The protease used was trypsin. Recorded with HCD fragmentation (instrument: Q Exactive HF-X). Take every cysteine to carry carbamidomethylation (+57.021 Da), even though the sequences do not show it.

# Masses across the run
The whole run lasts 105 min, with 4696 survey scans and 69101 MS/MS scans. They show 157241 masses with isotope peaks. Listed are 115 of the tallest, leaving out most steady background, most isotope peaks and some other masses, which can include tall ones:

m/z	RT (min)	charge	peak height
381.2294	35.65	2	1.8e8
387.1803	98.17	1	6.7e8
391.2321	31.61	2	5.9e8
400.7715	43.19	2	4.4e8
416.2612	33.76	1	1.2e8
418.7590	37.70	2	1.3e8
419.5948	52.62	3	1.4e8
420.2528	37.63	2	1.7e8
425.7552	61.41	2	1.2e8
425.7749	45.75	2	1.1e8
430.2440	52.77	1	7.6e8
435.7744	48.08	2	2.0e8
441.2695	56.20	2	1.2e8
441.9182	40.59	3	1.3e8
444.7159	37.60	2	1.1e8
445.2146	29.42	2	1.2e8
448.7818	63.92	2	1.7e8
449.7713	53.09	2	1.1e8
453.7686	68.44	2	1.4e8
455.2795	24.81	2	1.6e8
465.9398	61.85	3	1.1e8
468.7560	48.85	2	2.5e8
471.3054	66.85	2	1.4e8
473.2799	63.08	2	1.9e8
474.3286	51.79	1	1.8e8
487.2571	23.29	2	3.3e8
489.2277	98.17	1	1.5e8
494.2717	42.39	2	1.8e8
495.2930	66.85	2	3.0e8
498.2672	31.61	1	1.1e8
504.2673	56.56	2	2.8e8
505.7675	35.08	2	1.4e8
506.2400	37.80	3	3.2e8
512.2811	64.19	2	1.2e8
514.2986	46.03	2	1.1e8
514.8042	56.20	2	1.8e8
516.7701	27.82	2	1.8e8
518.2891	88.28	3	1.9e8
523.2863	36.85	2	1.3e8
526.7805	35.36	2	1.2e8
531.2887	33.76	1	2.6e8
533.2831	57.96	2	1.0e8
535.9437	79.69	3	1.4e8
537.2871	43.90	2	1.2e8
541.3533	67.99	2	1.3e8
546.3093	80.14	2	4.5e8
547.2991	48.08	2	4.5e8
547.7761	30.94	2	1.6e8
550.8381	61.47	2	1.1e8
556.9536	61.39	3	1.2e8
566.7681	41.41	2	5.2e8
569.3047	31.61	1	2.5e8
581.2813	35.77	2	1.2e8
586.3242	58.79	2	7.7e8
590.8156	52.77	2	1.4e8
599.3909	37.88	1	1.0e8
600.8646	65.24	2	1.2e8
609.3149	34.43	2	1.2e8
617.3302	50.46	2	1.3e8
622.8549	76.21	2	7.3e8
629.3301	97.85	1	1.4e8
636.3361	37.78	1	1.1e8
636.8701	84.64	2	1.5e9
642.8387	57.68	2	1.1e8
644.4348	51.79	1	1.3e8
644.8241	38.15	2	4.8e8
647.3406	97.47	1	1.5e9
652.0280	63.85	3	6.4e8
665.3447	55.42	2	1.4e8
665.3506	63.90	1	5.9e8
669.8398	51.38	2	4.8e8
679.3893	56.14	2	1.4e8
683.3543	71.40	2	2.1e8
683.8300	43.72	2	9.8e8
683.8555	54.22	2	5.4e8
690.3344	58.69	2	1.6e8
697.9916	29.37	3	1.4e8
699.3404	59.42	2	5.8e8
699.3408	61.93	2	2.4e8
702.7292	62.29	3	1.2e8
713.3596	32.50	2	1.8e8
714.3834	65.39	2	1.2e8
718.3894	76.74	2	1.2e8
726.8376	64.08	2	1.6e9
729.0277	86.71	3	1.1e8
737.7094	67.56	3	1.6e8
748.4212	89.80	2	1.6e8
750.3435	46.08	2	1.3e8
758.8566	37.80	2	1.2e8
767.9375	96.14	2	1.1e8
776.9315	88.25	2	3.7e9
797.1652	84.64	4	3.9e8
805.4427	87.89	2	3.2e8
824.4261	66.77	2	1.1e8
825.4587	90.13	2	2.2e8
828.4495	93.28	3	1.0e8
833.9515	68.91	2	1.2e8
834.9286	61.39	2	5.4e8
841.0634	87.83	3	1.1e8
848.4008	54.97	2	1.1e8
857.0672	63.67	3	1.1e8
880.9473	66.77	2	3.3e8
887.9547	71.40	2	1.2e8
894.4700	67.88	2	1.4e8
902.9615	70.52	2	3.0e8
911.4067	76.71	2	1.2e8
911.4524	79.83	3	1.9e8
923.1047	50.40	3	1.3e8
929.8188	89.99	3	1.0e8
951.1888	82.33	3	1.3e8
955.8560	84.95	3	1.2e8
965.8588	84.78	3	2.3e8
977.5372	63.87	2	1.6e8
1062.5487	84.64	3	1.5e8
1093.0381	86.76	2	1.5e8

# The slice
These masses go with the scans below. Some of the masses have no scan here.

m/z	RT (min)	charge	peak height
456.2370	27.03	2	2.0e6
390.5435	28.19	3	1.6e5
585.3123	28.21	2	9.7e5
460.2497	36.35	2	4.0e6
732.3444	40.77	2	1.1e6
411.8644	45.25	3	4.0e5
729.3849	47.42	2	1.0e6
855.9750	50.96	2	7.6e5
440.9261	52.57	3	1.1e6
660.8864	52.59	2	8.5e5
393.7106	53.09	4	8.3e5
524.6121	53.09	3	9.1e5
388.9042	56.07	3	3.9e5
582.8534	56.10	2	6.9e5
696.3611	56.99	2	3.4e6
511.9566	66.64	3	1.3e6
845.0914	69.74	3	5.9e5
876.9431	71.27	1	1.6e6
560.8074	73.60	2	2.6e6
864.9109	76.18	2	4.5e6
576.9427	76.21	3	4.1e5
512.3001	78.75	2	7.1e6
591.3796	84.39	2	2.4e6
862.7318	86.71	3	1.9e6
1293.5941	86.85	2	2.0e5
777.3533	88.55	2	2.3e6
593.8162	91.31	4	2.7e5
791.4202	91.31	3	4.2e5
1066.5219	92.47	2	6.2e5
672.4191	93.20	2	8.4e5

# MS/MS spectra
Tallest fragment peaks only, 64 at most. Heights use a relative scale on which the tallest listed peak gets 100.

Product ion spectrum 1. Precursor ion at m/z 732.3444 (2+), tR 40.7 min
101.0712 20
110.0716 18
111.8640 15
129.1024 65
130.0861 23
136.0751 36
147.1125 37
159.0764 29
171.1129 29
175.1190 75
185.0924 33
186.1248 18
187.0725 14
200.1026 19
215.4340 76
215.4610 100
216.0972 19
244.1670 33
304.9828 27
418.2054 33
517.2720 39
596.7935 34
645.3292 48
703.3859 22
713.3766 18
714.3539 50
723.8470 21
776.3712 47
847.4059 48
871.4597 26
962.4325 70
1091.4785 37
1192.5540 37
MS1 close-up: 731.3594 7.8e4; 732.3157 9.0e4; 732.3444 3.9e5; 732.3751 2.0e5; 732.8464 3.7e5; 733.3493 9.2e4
Identified fragments: y1 +R = 175.1190, y3 +QD = 418.2054, y4 +V = 517.2720, y5 +Q = 645.3292, y6 +M = 776.3712, y7 +A = 847.4059, y8 +D = 962.4325, y9 +E = 1091.4785, b2 +LG = 171.1129, a3 = 244.1670, immonium Q = 101.0712
Peptide matches:
1. LGTTEDAMQVQDR (99%)

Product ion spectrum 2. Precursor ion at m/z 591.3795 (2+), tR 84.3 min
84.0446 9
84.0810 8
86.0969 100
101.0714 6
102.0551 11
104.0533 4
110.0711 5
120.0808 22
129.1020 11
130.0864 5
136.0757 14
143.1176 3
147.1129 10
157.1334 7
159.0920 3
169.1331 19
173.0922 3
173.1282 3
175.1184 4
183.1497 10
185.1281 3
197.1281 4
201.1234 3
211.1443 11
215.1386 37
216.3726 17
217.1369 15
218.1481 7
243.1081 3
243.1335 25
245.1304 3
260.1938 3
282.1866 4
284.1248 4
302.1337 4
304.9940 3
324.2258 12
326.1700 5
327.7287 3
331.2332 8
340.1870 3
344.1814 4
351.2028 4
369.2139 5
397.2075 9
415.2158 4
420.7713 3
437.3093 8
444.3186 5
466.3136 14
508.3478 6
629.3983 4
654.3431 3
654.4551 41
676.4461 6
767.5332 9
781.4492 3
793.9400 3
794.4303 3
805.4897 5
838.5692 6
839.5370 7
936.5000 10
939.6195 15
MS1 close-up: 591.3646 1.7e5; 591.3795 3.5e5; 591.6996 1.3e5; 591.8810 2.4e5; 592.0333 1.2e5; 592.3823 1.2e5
Identified fragments: y1 +K = 147.1129, y2 +A = 218.1481, y3 +L = 331.2332, y4 +L = 444.3186, y6 +PL = 654.4551, y6++ = 327.7287, y7 +I = 767.5332, y8 +A = 838.5692, y9 +T = 939.6195, b2 +LE = 243.1335, b3 +T = 344.1814, b4 +A = 415.2158, y1-H2O = 129.1020, y1-NH3 = 130.0864, y2-NH3 = 201.1234, b3-H2O = 326.1700, b4-H2O = 397.2075, a2 = 215.1386, AI-CO internal = 157.1334, TA internal = 173.0922, IP-CO internal = 183.1497, AI internal = 185.1281, IP internal = 211.1443, ETA-H2O internal = 284.1248, ETA internal = 302.1337, IPL internal = 324.2258, IPLL internal = 437.3093, PLLLA internal = 508.3478, immonium E-H2O = 84.0446, immonium K-NH3 = 84.0810, immonium L/I = 86.0969, immonium E = 102.0551
Peptide matches:
1. LETAIPLLLAK (99%)

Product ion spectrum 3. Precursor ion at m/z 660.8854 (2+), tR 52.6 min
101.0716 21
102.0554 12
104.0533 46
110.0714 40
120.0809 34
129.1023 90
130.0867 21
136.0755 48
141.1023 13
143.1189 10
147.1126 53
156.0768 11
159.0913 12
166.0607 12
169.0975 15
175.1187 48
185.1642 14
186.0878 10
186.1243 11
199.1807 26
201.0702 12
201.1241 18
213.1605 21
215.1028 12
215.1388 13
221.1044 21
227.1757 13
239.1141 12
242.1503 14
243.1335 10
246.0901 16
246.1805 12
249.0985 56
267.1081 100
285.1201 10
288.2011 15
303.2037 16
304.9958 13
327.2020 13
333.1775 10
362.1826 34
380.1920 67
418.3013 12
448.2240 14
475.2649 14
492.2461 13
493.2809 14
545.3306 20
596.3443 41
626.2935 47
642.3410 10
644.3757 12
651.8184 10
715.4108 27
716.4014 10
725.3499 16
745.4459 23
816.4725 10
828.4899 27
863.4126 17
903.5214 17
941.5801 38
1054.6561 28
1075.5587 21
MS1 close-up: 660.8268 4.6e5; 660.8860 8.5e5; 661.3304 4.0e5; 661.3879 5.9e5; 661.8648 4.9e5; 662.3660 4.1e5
Identified fragments: y1 +K = 147.1126, y2 +V = 246.1805, y3 +G = 303.2037, y6 +NQV = 644.3757, y7 +A = 715.4108, y8 +L = 828.4899, y9 +L = 941.5801, y10 +L = 1054.6561, b2 +EH = 267.1081, b3 +L = 380.1920, b4 +L = 493.2809, y1-H2O = 129.1023, y1-NH3 = 130.0867, b2-H2O = 249.0985, b3-H2O = 362.1826, b4-H2O = 475.2649, a1 = 102.0554, a2 = 239.1141, immonium Q = 101.0716, immonium H = 110.0714
Peptide matches:
1. EHLLLANQVGVK (99%)

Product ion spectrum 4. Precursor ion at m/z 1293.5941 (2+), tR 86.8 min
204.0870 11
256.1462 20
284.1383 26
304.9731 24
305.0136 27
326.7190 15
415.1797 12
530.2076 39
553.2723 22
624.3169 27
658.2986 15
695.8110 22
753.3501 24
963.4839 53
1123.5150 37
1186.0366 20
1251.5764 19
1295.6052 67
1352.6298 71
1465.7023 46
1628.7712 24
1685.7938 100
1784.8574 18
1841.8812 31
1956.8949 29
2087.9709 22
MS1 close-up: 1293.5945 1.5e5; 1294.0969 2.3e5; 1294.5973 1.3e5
Identified fragments: y5 = 553.2723, y6 +A = 624.3169, y7 +E = 753.3501, y9 +PI = 963.4839, y10 +C = 1123.5150, y11 +Q = 1251.5764, y12 +T = 1352.6298, y13 +I = 1465.7023, y14 +Y = 1628.7712, y15 +G = 1685.7938, y16 +V = 1784.8574, y17 +G = 1841.8812, y18 +D = 1956.8949, y19 +M = 2087.9709, y21++ +PW = 1186.0366, PW-CO internal = 256.1462, PW internal = 284.1383, PWM internal = 415.1797, PWMD internal = 530.2076
Peptide matches:
1. NTPWMDGVGYITQCPIEAGSSFR (99%)

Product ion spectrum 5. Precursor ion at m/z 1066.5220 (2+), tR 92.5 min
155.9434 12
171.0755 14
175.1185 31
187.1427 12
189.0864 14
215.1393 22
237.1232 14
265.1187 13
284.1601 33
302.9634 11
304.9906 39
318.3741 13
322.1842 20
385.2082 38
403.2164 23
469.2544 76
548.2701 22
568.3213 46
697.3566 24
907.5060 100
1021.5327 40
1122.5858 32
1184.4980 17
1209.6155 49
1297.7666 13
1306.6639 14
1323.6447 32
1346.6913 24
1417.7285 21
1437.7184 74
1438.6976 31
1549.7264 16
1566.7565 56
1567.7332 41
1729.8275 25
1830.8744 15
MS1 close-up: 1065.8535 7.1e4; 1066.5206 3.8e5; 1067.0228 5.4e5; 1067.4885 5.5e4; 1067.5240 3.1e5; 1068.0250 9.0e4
Identified fragments: -
Peptide matches: unknown

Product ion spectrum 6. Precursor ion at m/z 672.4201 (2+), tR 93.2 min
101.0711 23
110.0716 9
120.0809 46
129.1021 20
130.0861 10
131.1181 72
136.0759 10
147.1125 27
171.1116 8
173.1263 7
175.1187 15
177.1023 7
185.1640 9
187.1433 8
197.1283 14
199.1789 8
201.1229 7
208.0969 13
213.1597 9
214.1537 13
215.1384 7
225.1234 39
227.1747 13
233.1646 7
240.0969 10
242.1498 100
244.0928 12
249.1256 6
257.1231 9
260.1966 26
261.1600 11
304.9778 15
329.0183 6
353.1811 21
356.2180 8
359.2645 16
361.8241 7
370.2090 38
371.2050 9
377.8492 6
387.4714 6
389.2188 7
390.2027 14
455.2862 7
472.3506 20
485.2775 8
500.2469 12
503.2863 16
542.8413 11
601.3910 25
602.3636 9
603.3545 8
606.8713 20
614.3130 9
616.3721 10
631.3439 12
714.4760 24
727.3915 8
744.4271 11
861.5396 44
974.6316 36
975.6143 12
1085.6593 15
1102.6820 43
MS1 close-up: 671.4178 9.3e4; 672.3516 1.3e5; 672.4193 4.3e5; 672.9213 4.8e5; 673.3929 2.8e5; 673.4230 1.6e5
Identified fragments: y1 +K = 147.1125, y2 +L = 260.1966, y3 +V = 359.2645, y4 +L = 472.3506, y5 +E = 601.3910, y6 +I = 714.4760, y7 +F = 861.5396, y8 +L = 974.6316, y9 +Q = 1102.6820, b2 +LQ = 242.1498, b3 +Q = 370.2090, y1-H2O = 129.1021, y1-NH3 = 130.0861, y9-NH3 = 1085.6593, y9-H2O++ = 542.8413, y10-H2O++ = 606.8713, b2-NH3 = 225.1234, b3-NH3 = 353.1811, a2 = 214.1537, LV-CO internal = 185.1640, LV internal = 213.1597, LF-CO internal = 233.1646, QQ internal = 257.1231, LF internal = 261.1600, IEL internal = 356.2180, QLF internal = 389.2188, FIE internal = 390.2027, IELV internal = 455.2862, LFIE internal = 503.2863, immonium Q = 101.0711, immonium F = 120.0809
Peptide matches:
1. LQQLFIELVLK (99%)

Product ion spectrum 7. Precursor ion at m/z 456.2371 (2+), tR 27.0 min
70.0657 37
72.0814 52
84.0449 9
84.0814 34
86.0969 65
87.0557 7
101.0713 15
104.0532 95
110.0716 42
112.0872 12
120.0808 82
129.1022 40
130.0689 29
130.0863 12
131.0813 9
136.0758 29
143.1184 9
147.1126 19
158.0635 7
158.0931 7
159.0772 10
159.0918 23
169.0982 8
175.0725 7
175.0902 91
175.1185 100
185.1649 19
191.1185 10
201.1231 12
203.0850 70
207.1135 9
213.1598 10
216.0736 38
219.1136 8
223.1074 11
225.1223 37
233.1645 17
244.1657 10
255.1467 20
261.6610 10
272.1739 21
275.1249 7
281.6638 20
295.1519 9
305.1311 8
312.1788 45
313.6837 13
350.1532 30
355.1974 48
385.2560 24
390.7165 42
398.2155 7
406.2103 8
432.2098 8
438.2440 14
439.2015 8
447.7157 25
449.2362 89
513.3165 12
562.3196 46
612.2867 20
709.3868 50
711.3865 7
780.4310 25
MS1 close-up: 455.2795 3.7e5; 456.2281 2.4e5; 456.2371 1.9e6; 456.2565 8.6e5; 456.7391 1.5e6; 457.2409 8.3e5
Identified fragments: y1 +K = 147.1126, y5 = 562.3196, y5++ = 281.6638, y6 +F = 709.3868, y6++ = 355.1974, y7 +A = 780.4310, y7++ = 390.7165, b2 +MA = 203.0850, b3 +F = 350.1532, y1-H2O = 129.1022, y1-NH3 = 130.0863, a2 = 175.0902, immonium K-NH3 = 84.0814, immonium M = 104.0532, immonium F = 120.0808
Peptide matches:
1. MAFKD(me)TGK (75%)
2. MAFK(me)DTGK (10%)
3. none of these (15%)

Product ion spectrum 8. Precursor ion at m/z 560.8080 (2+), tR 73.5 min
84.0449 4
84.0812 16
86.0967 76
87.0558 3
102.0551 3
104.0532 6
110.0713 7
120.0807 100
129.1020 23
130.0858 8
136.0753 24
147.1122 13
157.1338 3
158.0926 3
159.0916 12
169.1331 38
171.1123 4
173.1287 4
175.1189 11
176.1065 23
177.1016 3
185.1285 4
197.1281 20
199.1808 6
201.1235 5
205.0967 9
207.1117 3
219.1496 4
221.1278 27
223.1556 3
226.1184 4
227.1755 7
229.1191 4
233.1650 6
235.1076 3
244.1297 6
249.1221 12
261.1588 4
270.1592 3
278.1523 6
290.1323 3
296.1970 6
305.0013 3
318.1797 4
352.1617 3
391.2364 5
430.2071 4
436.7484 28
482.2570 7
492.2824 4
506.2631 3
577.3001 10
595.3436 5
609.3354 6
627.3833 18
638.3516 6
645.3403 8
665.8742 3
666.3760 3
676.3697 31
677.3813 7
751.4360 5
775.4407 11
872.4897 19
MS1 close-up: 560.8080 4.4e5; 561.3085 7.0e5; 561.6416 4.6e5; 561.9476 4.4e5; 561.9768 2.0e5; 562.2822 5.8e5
Identified fragments: y1 +K = 147.1122, y2 +M = 278.1523, y3 +L = 391.2364, y4 +D = 506.2631, y5 +A = 577.3001, y6 +V = 676.3697, y7 +V = 775.4407, y8 +P = 872.4897, y8++ = 436.7484, b2 +FT = 249.1221, y1-H2O = 129.1020, y1-NH3 = 130.0858, a2 = 221.1278, a3 = 318.1797, PV-CO internal = 169.1331, VA internal = 171.1123, PV internal = 197.1281, DL-CO internal = 201.1235, DL internal = 229.1191, PVV internal = 296.1970, PVVAD internal = 482.2570, PVVADL internal = 595.3436, immonium K-NH3 = 84.0812, immonium L/I = 86.0967, immonium M = 104.0532, immonium F = 120.0807
Peptide matches:
1. FTPVVADLMK (99%)

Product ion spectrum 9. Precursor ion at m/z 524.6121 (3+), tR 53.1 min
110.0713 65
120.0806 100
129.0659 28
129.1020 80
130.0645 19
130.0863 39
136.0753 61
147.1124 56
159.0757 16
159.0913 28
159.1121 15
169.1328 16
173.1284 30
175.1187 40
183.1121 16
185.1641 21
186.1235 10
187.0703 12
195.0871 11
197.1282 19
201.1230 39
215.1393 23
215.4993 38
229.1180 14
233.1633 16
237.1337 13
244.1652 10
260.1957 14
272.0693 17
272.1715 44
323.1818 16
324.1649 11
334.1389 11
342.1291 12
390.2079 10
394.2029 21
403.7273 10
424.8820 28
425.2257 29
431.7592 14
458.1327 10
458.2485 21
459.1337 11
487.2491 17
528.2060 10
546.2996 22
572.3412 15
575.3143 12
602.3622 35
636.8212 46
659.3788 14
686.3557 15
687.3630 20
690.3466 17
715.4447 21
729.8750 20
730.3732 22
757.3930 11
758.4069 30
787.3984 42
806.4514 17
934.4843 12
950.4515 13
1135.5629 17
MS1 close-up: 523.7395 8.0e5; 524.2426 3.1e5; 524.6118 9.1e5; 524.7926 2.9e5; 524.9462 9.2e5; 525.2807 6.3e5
Identified fragments: y1 +K = 147.1124, y2 +L = 260.1957, y4 +EW = 575.3143, y5 +D = 690.3466, y6 +P = 787.3984, y6++ = 394.2029, y7 +Y = 950.4515, y9 +GK = 1135.5629, y10++ +H = 636.8212, y10+++ = 424.8820, y11++ +V = 686.3557, y12++ +S = 729.8750, b2 +IS = 201.1230, y1-H2O = 129.1020, y1-NH3 = 130.0863, b2-H2O = 183.1121, a2 = 173.1284, HGK internal = 323.1818, SVH internal = 324.1649, PDE internal = 342.1291, PDEW internal = 528.2060, immonium H = 110.0713, immonium Y = 136.0753, immonium W = 159.0913, y12++ 13C = 730.3732
Peptide matches:
1. ISVHGKYPDEWLK (99%)

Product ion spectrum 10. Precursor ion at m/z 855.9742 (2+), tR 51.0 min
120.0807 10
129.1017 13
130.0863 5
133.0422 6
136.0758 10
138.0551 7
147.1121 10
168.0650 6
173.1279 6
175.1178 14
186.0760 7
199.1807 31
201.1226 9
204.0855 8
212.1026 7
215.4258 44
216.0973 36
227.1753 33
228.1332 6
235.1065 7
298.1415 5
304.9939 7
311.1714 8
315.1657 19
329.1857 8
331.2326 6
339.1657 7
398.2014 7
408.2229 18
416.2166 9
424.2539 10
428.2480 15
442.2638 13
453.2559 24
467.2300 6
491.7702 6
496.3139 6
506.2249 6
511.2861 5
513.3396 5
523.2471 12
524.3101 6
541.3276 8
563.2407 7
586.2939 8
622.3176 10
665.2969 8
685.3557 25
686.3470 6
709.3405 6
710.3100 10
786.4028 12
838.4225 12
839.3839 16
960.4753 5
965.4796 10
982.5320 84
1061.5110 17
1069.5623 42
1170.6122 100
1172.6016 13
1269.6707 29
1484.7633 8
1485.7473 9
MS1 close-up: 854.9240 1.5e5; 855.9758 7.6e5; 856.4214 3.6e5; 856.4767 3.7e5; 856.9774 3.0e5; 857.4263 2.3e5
Identified fragments: -
Peptide matches: unknown

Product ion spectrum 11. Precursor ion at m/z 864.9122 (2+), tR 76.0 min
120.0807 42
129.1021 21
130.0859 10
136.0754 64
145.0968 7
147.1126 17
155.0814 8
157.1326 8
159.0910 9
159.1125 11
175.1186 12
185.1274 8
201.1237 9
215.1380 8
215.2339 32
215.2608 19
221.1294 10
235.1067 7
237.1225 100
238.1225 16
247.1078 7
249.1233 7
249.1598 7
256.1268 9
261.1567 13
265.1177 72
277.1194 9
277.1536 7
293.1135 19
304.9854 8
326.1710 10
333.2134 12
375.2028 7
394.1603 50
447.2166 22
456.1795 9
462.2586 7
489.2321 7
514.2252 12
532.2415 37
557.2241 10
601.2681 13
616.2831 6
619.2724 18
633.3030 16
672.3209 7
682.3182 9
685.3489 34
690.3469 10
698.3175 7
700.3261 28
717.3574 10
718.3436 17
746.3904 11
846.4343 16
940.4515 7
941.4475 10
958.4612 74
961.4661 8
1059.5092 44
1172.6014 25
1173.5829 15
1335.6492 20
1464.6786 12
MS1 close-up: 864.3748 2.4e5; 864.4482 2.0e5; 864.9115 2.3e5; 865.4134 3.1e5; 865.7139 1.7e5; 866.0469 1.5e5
Identified fragments: y1 +K = 147.1126, y2 +N = 261.1567, y4 +GE = 447.2166, y5 +W = 633.3030, y6 +L = 746.3904, y8 +PD = 958.4612, y9 +T = 1059.5092, y10 +L = 1172.6014, y11 +Y = 1335.6492, y12 +E = 1464.6786, b2 +TY = 265.1177, b3 +E = 394.1603, b4 +Y = 557.2241, y1-H2O = 129.1021, y1-NH3 = 130.0859, y5-NH3 = 616.2831, y8-H2O = 940.4515, y8-NH3 = 941.4475, b2-H2O = 247.1078, a2 = 237.1225, LT internal = 215.1380, YL-CO internal = 249.1598, YL internal = 277.1536, YE internal = 293.1135, PDL internal = 326.1710, YEY internal = 456.1795, PDLWGE internal = 698.3175, immonium Y = 136.0754, immonium W = 159.0910
Peptide matches:
1. TYEYLTPDLWGENK (99%)

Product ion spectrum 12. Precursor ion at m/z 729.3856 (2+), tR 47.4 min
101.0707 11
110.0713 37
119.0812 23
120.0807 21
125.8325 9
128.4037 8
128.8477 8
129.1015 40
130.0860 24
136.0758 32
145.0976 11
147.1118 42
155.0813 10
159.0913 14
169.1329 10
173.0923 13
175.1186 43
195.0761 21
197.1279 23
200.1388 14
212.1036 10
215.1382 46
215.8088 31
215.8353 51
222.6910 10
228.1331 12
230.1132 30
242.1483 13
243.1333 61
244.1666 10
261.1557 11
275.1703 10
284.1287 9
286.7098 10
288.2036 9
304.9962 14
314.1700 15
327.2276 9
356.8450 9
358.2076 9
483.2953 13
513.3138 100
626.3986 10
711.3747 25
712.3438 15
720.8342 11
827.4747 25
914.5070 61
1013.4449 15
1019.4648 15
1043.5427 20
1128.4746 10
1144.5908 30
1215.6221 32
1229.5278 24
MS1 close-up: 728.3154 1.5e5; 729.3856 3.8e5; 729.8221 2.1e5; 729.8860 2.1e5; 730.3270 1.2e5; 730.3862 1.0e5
Identified fragments: y1 +R = 175.1186, y4 +PLQ = 513.3138, y5 +I = 626.3986, y7 +SN = 827.4747, y8 +S = 914.5070, y9 +E = 1043.5427, y10 +T = 1144.5908, y11 +A = 1215.6221, b2 +LE = 243.1333, b3 +A = 314.1700, a2 = 215.1382, immonium Q = 101.0707
Peptide matches:
1. LEATESSNIPLQR (99%)

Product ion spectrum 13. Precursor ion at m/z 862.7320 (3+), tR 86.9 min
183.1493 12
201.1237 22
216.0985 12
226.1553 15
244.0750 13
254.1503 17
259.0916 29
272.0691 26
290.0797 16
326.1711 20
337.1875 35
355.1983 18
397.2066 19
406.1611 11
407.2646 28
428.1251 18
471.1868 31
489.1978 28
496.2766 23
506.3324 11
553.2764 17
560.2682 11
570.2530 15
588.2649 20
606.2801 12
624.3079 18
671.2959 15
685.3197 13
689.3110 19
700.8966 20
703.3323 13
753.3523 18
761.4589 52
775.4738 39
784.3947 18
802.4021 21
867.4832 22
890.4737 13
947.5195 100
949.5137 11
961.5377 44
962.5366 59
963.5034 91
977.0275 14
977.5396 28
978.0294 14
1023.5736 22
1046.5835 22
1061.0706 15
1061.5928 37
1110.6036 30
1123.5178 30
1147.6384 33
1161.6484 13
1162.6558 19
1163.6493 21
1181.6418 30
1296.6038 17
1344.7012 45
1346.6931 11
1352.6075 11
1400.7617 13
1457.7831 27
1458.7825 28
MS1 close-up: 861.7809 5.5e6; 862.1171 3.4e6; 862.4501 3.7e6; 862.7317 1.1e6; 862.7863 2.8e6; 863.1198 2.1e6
The same neutral mass as scan 4, in a different charge state and at about the same time. Shared peaks include that scan's y5, y6, y7, y9, y10 and y12.
Identified fragments: y5 = 553.2764, y6 +A = 624.3079, y7 +E = 753.3523, y9 +PI = 963.5034, y10 +C = 1123.5178, y12 +TQ = 1352.6075, b2 +NT = 216.0985
Peptide matches:
1. NTPWMDGVGYITQCPIEAGSSFR (90%)

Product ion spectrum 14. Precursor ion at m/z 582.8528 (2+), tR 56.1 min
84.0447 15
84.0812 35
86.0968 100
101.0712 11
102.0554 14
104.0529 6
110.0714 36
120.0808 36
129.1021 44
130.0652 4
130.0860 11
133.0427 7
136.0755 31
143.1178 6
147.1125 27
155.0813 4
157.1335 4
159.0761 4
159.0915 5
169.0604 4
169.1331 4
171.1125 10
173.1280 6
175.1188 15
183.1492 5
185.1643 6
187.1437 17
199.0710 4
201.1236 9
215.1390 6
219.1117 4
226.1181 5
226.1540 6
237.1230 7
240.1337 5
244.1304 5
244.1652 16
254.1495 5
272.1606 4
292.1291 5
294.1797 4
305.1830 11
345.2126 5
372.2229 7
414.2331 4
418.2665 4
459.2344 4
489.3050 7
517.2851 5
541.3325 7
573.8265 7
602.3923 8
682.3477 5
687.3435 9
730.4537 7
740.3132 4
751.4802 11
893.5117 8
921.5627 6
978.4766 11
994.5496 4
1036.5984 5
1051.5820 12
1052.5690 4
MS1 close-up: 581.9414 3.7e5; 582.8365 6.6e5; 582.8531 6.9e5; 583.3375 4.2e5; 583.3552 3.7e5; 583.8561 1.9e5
Identified fragments: y1 +K = 147.1125, y2 +P = 244.1652, y3 +T = 345.2126, y5 +PV = 541.3325, y10 = 1036.5984, b2 +KN(deam) = 244.1304, b4 +GI = 414.2331, y1-H2O = 129.1021, y1-NH3 = 130.0860, y2-H2O = 226.1540, b2-H2O = 226.1181, immonium K-NH3 = 84.0812, immonium L/I = 86.0968
Peptide matches:
1. KN(deam)GIPLPVTPK (90%)

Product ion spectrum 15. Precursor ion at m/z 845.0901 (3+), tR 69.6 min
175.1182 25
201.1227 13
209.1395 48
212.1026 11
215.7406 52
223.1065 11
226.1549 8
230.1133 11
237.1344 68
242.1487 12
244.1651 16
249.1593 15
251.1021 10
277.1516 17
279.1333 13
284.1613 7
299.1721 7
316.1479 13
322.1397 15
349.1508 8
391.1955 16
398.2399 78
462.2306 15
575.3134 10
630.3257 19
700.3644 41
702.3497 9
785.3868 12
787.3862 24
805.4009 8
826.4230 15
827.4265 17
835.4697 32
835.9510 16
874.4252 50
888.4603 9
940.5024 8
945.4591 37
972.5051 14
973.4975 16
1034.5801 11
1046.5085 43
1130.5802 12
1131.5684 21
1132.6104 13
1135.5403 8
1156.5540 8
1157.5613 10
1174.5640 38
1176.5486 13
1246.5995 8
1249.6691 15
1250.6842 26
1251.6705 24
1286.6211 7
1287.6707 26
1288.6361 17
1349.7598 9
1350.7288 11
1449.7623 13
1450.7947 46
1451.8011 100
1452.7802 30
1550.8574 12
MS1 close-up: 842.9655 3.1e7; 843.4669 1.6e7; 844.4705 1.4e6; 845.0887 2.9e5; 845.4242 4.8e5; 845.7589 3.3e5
Identified fragments: y1 +R = 175.1182, y6 = 700.3644, y7 +S = 787.3862, y8 +S = 874.4252, y9 +A = 945.4591, y10 +T = 1046.5085, y11 +Q = 1174.5640, b2 +LY = 277.1516, b3 +N = 391.1955, b12 = 1246.5995, y11-H2O = 1156.5540, b11-H2O = 1157.5613, a2 = 249.1593, GAI internal = 242.1487
Peptide matches:
1. LYNGLTQEAQGAIQTASSPEVAER (90%)

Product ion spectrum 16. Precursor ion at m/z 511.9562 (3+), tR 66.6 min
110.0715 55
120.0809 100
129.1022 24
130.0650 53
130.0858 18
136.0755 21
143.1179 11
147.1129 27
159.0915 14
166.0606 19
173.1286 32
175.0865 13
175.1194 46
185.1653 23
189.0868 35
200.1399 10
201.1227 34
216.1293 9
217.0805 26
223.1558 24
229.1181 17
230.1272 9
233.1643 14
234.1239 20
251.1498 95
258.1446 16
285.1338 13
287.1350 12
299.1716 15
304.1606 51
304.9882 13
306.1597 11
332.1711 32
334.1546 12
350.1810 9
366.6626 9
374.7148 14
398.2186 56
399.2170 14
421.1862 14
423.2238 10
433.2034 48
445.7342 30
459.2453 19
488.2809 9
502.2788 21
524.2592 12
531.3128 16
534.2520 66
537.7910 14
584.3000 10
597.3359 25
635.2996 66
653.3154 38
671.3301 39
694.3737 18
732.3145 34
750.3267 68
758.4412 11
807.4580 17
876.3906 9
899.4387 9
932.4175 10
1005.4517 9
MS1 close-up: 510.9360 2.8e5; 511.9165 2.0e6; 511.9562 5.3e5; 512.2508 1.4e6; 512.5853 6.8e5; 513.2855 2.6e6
Identified fragments: y1 +K = 147.1129, y5 = 531.3128, y7 +NI = 758.4412, b2 +HL = 251.1498, b4 +AH = 459.2453, b4++ = 230.1272, b6++ +FG = 332.1711, b8++ +IN = 445.7342, b9++ +I = 502.2788, b10++ +A = 537.7910, b13++ +ALE = 694.3737, y1-H2O = 129.1022, y1-NH3 = 130.0858, y2-H2O = 258.1446, a2 = 223.1558, NIA internal = 299.1716, immonium H = 110.0715, immonium F = 120.0809
Peptide matches:
1. HLAHFGINIAALEK (99%)

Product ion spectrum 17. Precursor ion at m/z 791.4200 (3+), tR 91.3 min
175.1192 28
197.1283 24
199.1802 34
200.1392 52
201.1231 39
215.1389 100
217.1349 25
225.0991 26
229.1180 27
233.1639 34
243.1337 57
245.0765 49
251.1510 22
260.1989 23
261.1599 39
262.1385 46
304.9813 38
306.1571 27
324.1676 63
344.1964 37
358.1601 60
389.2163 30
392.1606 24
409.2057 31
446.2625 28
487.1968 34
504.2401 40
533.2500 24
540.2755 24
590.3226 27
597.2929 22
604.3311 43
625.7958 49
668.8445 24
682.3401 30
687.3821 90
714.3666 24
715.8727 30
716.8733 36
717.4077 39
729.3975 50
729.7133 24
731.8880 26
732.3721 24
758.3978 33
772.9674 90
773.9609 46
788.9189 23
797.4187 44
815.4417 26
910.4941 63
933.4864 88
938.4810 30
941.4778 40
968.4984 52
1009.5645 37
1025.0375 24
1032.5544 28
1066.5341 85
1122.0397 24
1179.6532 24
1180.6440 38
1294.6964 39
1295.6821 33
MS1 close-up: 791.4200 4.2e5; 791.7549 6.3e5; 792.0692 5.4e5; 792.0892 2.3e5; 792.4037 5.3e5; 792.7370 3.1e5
Identified fragments: y2 +DK = 262.1385, y3 +F = 409.2057, y6 +FQL = 797.4187, y7 +L = 910.4941, y8 +V = 1009.5645, y11 +DGI = 1294.6964, y16++ = 968.4984, y17++ +L = 1025.0375, b3 +VSH = 324.1676, b8 = 941.4778, b10++ +HD = 597.2929, b11++ +G = 625.7958, b12++ +I = 682.3401, b3-H2O = 306.1571, LFQ internal = 389.2163, QLFD internal = 504.2401
Peptide matches:
1. VSHLYNNLHDGIVLFQLFDK (99%)

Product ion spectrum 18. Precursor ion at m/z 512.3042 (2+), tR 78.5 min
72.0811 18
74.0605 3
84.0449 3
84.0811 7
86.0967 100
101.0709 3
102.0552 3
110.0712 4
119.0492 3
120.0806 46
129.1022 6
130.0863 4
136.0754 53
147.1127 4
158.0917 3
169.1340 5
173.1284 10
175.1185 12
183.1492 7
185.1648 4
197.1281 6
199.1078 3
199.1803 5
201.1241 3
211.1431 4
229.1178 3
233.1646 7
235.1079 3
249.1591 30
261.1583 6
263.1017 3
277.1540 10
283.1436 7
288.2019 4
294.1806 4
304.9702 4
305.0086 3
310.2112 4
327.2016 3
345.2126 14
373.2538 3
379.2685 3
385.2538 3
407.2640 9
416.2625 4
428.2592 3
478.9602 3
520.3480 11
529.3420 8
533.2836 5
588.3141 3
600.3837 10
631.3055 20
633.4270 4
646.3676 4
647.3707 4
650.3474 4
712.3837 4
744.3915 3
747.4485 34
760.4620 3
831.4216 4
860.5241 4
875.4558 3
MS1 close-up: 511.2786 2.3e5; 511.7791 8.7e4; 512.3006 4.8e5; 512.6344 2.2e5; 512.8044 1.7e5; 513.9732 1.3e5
Identified fragments: y1 +R = 175.1185, y2 +I = 288.2019, y3 +Q = 416.2625, y4 +L = 529.3420, y5 +A = 600.3837, y6 +F = 747.4485, y7 +L = 860.5241, b2 +YL = 277.1540, y1-NH3 = 158.0917, a2 = 249.1591, LF-CO internal = 233.1646, LF internal = 261.1583, immonium Q-NH3 = 84.0449, immonium L/I = 86.0967, immonium Q = 101.0709, immonium F = 120.0806, immonium Y = 136.0754
Peptide matches:
1. YLFALQIR (99%)

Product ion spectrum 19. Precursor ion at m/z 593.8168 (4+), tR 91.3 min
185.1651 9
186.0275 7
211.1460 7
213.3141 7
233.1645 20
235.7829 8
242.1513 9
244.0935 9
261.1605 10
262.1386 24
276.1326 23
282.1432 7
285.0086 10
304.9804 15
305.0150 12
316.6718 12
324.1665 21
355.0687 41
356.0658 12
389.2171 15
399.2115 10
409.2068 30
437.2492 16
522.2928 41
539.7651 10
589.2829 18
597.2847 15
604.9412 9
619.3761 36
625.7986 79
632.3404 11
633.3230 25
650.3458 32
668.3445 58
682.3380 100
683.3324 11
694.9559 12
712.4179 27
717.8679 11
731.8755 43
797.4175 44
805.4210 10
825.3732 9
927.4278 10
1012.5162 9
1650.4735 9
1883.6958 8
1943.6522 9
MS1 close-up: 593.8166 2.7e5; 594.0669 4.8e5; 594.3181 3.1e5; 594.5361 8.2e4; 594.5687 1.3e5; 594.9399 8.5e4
Same neutral mass as scan 17, at another charge and at about the same time. The peaks in common include that scan's b3, b10++, b11++, b12++, y2, y3 and y6.
Identified fragments: y2 +DK = 262.1386, y3 +F = 409.2068, y4 +L = 522.2928, y5 +Q = 650.3458, y6 +F = 797.4175, y6++ = 399.2115, b3 +VSH = 324.1665, b4 +L = 437.2492, b9++ = 539.7651, b10++ +D = 597.2847, b11++ +G = 625.7986, b12++ +I = 682.3380, b13++ +V = 731.8755, y5-H2O = 632.3404, y5-NH3 = 633.3230, y5-H2O++ = 316.6718, LF-CO internal = 233.1645, QL internal = 242.1513, LF internal = 261.1605, FQ internal = 276.1326, LFQ internal = 389.2171
Peptide matches:
1. VSHLYNNLHDGIVLFQLFDK (99%)

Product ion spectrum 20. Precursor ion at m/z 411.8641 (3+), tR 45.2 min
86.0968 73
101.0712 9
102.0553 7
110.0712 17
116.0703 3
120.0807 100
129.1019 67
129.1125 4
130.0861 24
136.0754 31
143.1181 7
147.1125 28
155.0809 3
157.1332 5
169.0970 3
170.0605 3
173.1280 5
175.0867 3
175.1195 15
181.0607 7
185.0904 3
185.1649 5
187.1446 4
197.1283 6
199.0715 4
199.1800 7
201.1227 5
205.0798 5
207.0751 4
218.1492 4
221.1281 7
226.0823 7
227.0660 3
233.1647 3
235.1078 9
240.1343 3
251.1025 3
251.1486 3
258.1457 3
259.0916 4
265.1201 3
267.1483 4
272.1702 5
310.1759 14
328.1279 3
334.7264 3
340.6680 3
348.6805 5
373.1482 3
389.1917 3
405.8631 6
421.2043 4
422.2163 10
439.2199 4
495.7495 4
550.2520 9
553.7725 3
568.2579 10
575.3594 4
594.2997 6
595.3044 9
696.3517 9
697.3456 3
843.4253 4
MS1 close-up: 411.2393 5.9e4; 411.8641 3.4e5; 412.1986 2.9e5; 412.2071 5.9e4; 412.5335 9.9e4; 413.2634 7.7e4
Identified fragments: y1 +K = 147.1125, y2 +Y = 310.1759, y3 +E = 439.2199, y4 +E = 568.2579, y5 +K = 696.3517, y5++ = 348.6805, y6 +F = 843.4253, y6++ = 422.2163, y7++ +F = 495.7495, y1-H2O = 129.1019, y1-NH3 = 130.0861, y3-H2O = 421.2043, y4-H2O = 550.2520, b2-H2O = 226.0823, b2-NH3 = 227.0660, b3-H2O = 373.1482, a1 = 101.0712, prec-H2O+++ = 405.8631, KE-H2O internal = 240.1343, KE internal = 258.1457, EE internal = 259.0916, immonium E = 102.0553, immonium F = 120.0807, immonium Y = 136.0754
Peptide matches:
1. QDFFKEEYK (99%)

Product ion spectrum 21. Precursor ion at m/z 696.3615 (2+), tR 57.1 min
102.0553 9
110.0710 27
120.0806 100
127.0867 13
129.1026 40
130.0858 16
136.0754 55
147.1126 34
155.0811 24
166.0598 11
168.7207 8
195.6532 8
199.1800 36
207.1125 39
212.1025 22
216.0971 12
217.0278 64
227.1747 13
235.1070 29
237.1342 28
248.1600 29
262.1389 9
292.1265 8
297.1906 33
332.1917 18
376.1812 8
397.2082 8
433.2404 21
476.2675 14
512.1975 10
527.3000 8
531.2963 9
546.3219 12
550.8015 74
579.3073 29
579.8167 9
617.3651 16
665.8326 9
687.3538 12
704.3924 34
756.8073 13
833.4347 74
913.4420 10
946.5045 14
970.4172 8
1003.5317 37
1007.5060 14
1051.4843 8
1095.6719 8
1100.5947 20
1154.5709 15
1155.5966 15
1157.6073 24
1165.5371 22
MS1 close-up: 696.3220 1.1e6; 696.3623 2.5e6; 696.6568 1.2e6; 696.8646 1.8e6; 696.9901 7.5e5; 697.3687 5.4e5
Identified fragments: y1 +K = 147.1126, y3 +GQ = 332.1917, y4 +T = 433.2404, y5 +L = 546.3219, y6 +A = 617.3651, y7 +S = 704.3924, y8 +E = 833.4347, y9 +L = 946.5045, y10 +G = 1003.5317, y11 +P = 1100.5947, y11++ = 550.8015, y12 +G = 1157.6073, y12++ = 579.3073, b2 +AY = 235.1070, b3 +G = 292.1265, y1-H2O = 129.1026, y1-NH3 = 130.0858, a2 = 207.1125, prec-H2O++ = 687.3538, GP-CO internal = 127.0867, GP internal = 155.0811, GPG internal = 212.1025, PGLE internal = 397.2082, immonium E = 102.0553, immonium Y = 136.0754
Peptide matches:
1. AYGPGLESALTGQK (99%)

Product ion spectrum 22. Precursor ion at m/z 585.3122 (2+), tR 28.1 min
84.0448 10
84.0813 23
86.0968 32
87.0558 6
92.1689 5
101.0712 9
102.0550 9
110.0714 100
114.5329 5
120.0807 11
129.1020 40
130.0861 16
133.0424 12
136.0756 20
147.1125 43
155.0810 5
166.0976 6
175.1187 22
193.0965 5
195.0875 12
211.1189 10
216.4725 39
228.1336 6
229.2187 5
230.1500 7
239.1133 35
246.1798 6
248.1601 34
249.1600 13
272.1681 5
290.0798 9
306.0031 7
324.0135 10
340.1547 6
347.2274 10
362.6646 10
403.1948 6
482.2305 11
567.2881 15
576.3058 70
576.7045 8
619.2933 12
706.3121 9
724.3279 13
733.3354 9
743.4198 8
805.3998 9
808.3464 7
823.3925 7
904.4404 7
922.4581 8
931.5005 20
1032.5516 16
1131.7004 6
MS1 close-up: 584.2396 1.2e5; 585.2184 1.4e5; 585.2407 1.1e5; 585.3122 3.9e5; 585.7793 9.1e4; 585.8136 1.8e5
Identified fragments: y1 +K = 147.1125, y2 +T = 248.1601, y3 +V = 347.2274, y7 = 743.4198, y9 +ST = 931.5005, y10 +T = 1032.5516, b2 +HT = 239.1133, b7 = 724.3279, b7++ = 362.6646, b8 +V = 823.3925, b9 +V = 922.4581, y1-H2O = 129.1020, y1-NH3 = 130.0861, y2-H2O = 230.1500, b7-H2O = 706.3121, b8-H2O++ = 403.1948, b9-H2O = 904.4404, a2 = 211.1189, prec-H2O++ = 576.3058, immonium K-NH3 = 84.0813, immonium H = 110.0714
Peptide matches:
1. HTSTPAQ(deam)VVTK (95%)

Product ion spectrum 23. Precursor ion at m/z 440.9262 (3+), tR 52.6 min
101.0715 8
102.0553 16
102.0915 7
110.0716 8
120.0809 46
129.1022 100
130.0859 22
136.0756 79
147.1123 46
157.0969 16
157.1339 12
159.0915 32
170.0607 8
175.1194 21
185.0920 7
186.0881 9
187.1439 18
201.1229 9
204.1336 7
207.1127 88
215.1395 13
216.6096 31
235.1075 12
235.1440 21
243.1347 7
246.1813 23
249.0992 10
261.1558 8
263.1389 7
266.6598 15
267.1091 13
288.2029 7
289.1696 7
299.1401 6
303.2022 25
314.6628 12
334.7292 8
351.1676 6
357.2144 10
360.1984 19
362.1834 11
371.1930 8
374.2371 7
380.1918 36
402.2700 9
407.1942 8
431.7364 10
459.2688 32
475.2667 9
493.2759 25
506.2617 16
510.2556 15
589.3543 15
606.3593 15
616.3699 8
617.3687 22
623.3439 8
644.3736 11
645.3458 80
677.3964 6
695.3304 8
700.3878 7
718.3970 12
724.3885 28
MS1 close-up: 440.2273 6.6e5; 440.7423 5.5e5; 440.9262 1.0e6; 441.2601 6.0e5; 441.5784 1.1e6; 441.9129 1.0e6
Same neutral mass as scan 3, at another charge and at about the same time. Shared peaks include scan 3's b2, b3, b4, y1, y2, y3 and y6.
Identified fragments: y1 +K = 147.1123, y2 +V = 246.1813, y3 +G = 303.2022, y4 +V = 402.2700, y6 +NQ = 644.3736, b2 +EH = 267.1091, b3 +L = 380.1918, b4 +L = 493.2759, b5 +L = 606.3593, b6 +A = 677.3964, y1-H2O = 129.1022, y1-NH3 = 130.0859, b2-H2O = 249.0992, b3-H2O = 362.1834, b4-H2O = 475.2667, a1 = 102.0553, immonium Q = 101.0715, immonium H = 110.0716
Peptide matches:
1. EHLLLANQVGVK (99%)

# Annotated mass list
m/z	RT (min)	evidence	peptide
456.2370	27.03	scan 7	MAFKD(me)TGK (site uncertain)
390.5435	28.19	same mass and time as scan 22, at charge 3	HTSTPAQ(deam)VVTK
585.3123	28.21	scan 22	HTSTPAQ(deam)VVTK
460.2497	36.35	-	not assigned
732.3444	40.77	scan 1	LGTTEDAMQVQDR
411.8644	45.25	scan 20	QDFFKEEYK
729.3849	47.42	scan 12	LEATESSNIPLQR
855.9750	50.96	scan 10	not assigned
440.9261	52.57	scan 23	EHLLLANQVGVK
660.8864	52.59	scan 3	EHLLLANQVGVK
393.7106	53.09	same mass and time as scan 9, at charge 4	ISVHGKYPDEWLK
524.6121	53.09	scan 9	ISVHGKYPDEWLK
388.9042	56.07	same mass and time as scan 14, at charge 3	KN(deam)GIPLPVTPK
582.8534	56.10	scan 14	KN(deam)GIPLPVTPK
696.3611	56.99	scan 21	AYGPGLESALTGQK
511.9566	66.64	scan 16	HLAHFGINIAALEK
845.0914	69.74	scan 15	LYNGLTQEAQGAIQTASSPEVAER
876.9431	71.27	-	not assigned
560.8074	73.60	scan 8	FTPVVADLMK
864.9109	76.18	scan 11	TYEYLTPDLWGENK
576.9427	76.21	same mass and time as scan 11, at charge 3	TYEYLTPDLWGENK
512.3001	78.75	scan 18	YLFALQIR
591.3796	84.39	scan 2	LETAIPLLLAK
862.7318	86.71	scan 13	NTPWMDGVGYITQCPIEAGSSFR
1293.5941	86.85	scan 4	NTPWMDGVGYITQCPIEAGSSFR
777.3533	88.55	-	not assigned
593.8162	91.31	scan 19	VSHLYNNLHDGIVLFQLFDK
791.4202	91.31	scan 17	VSHLYNNLHDGIVLFQLFDK
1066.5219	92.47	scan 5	not assigned
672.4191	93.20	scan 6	LQQLFIELVLK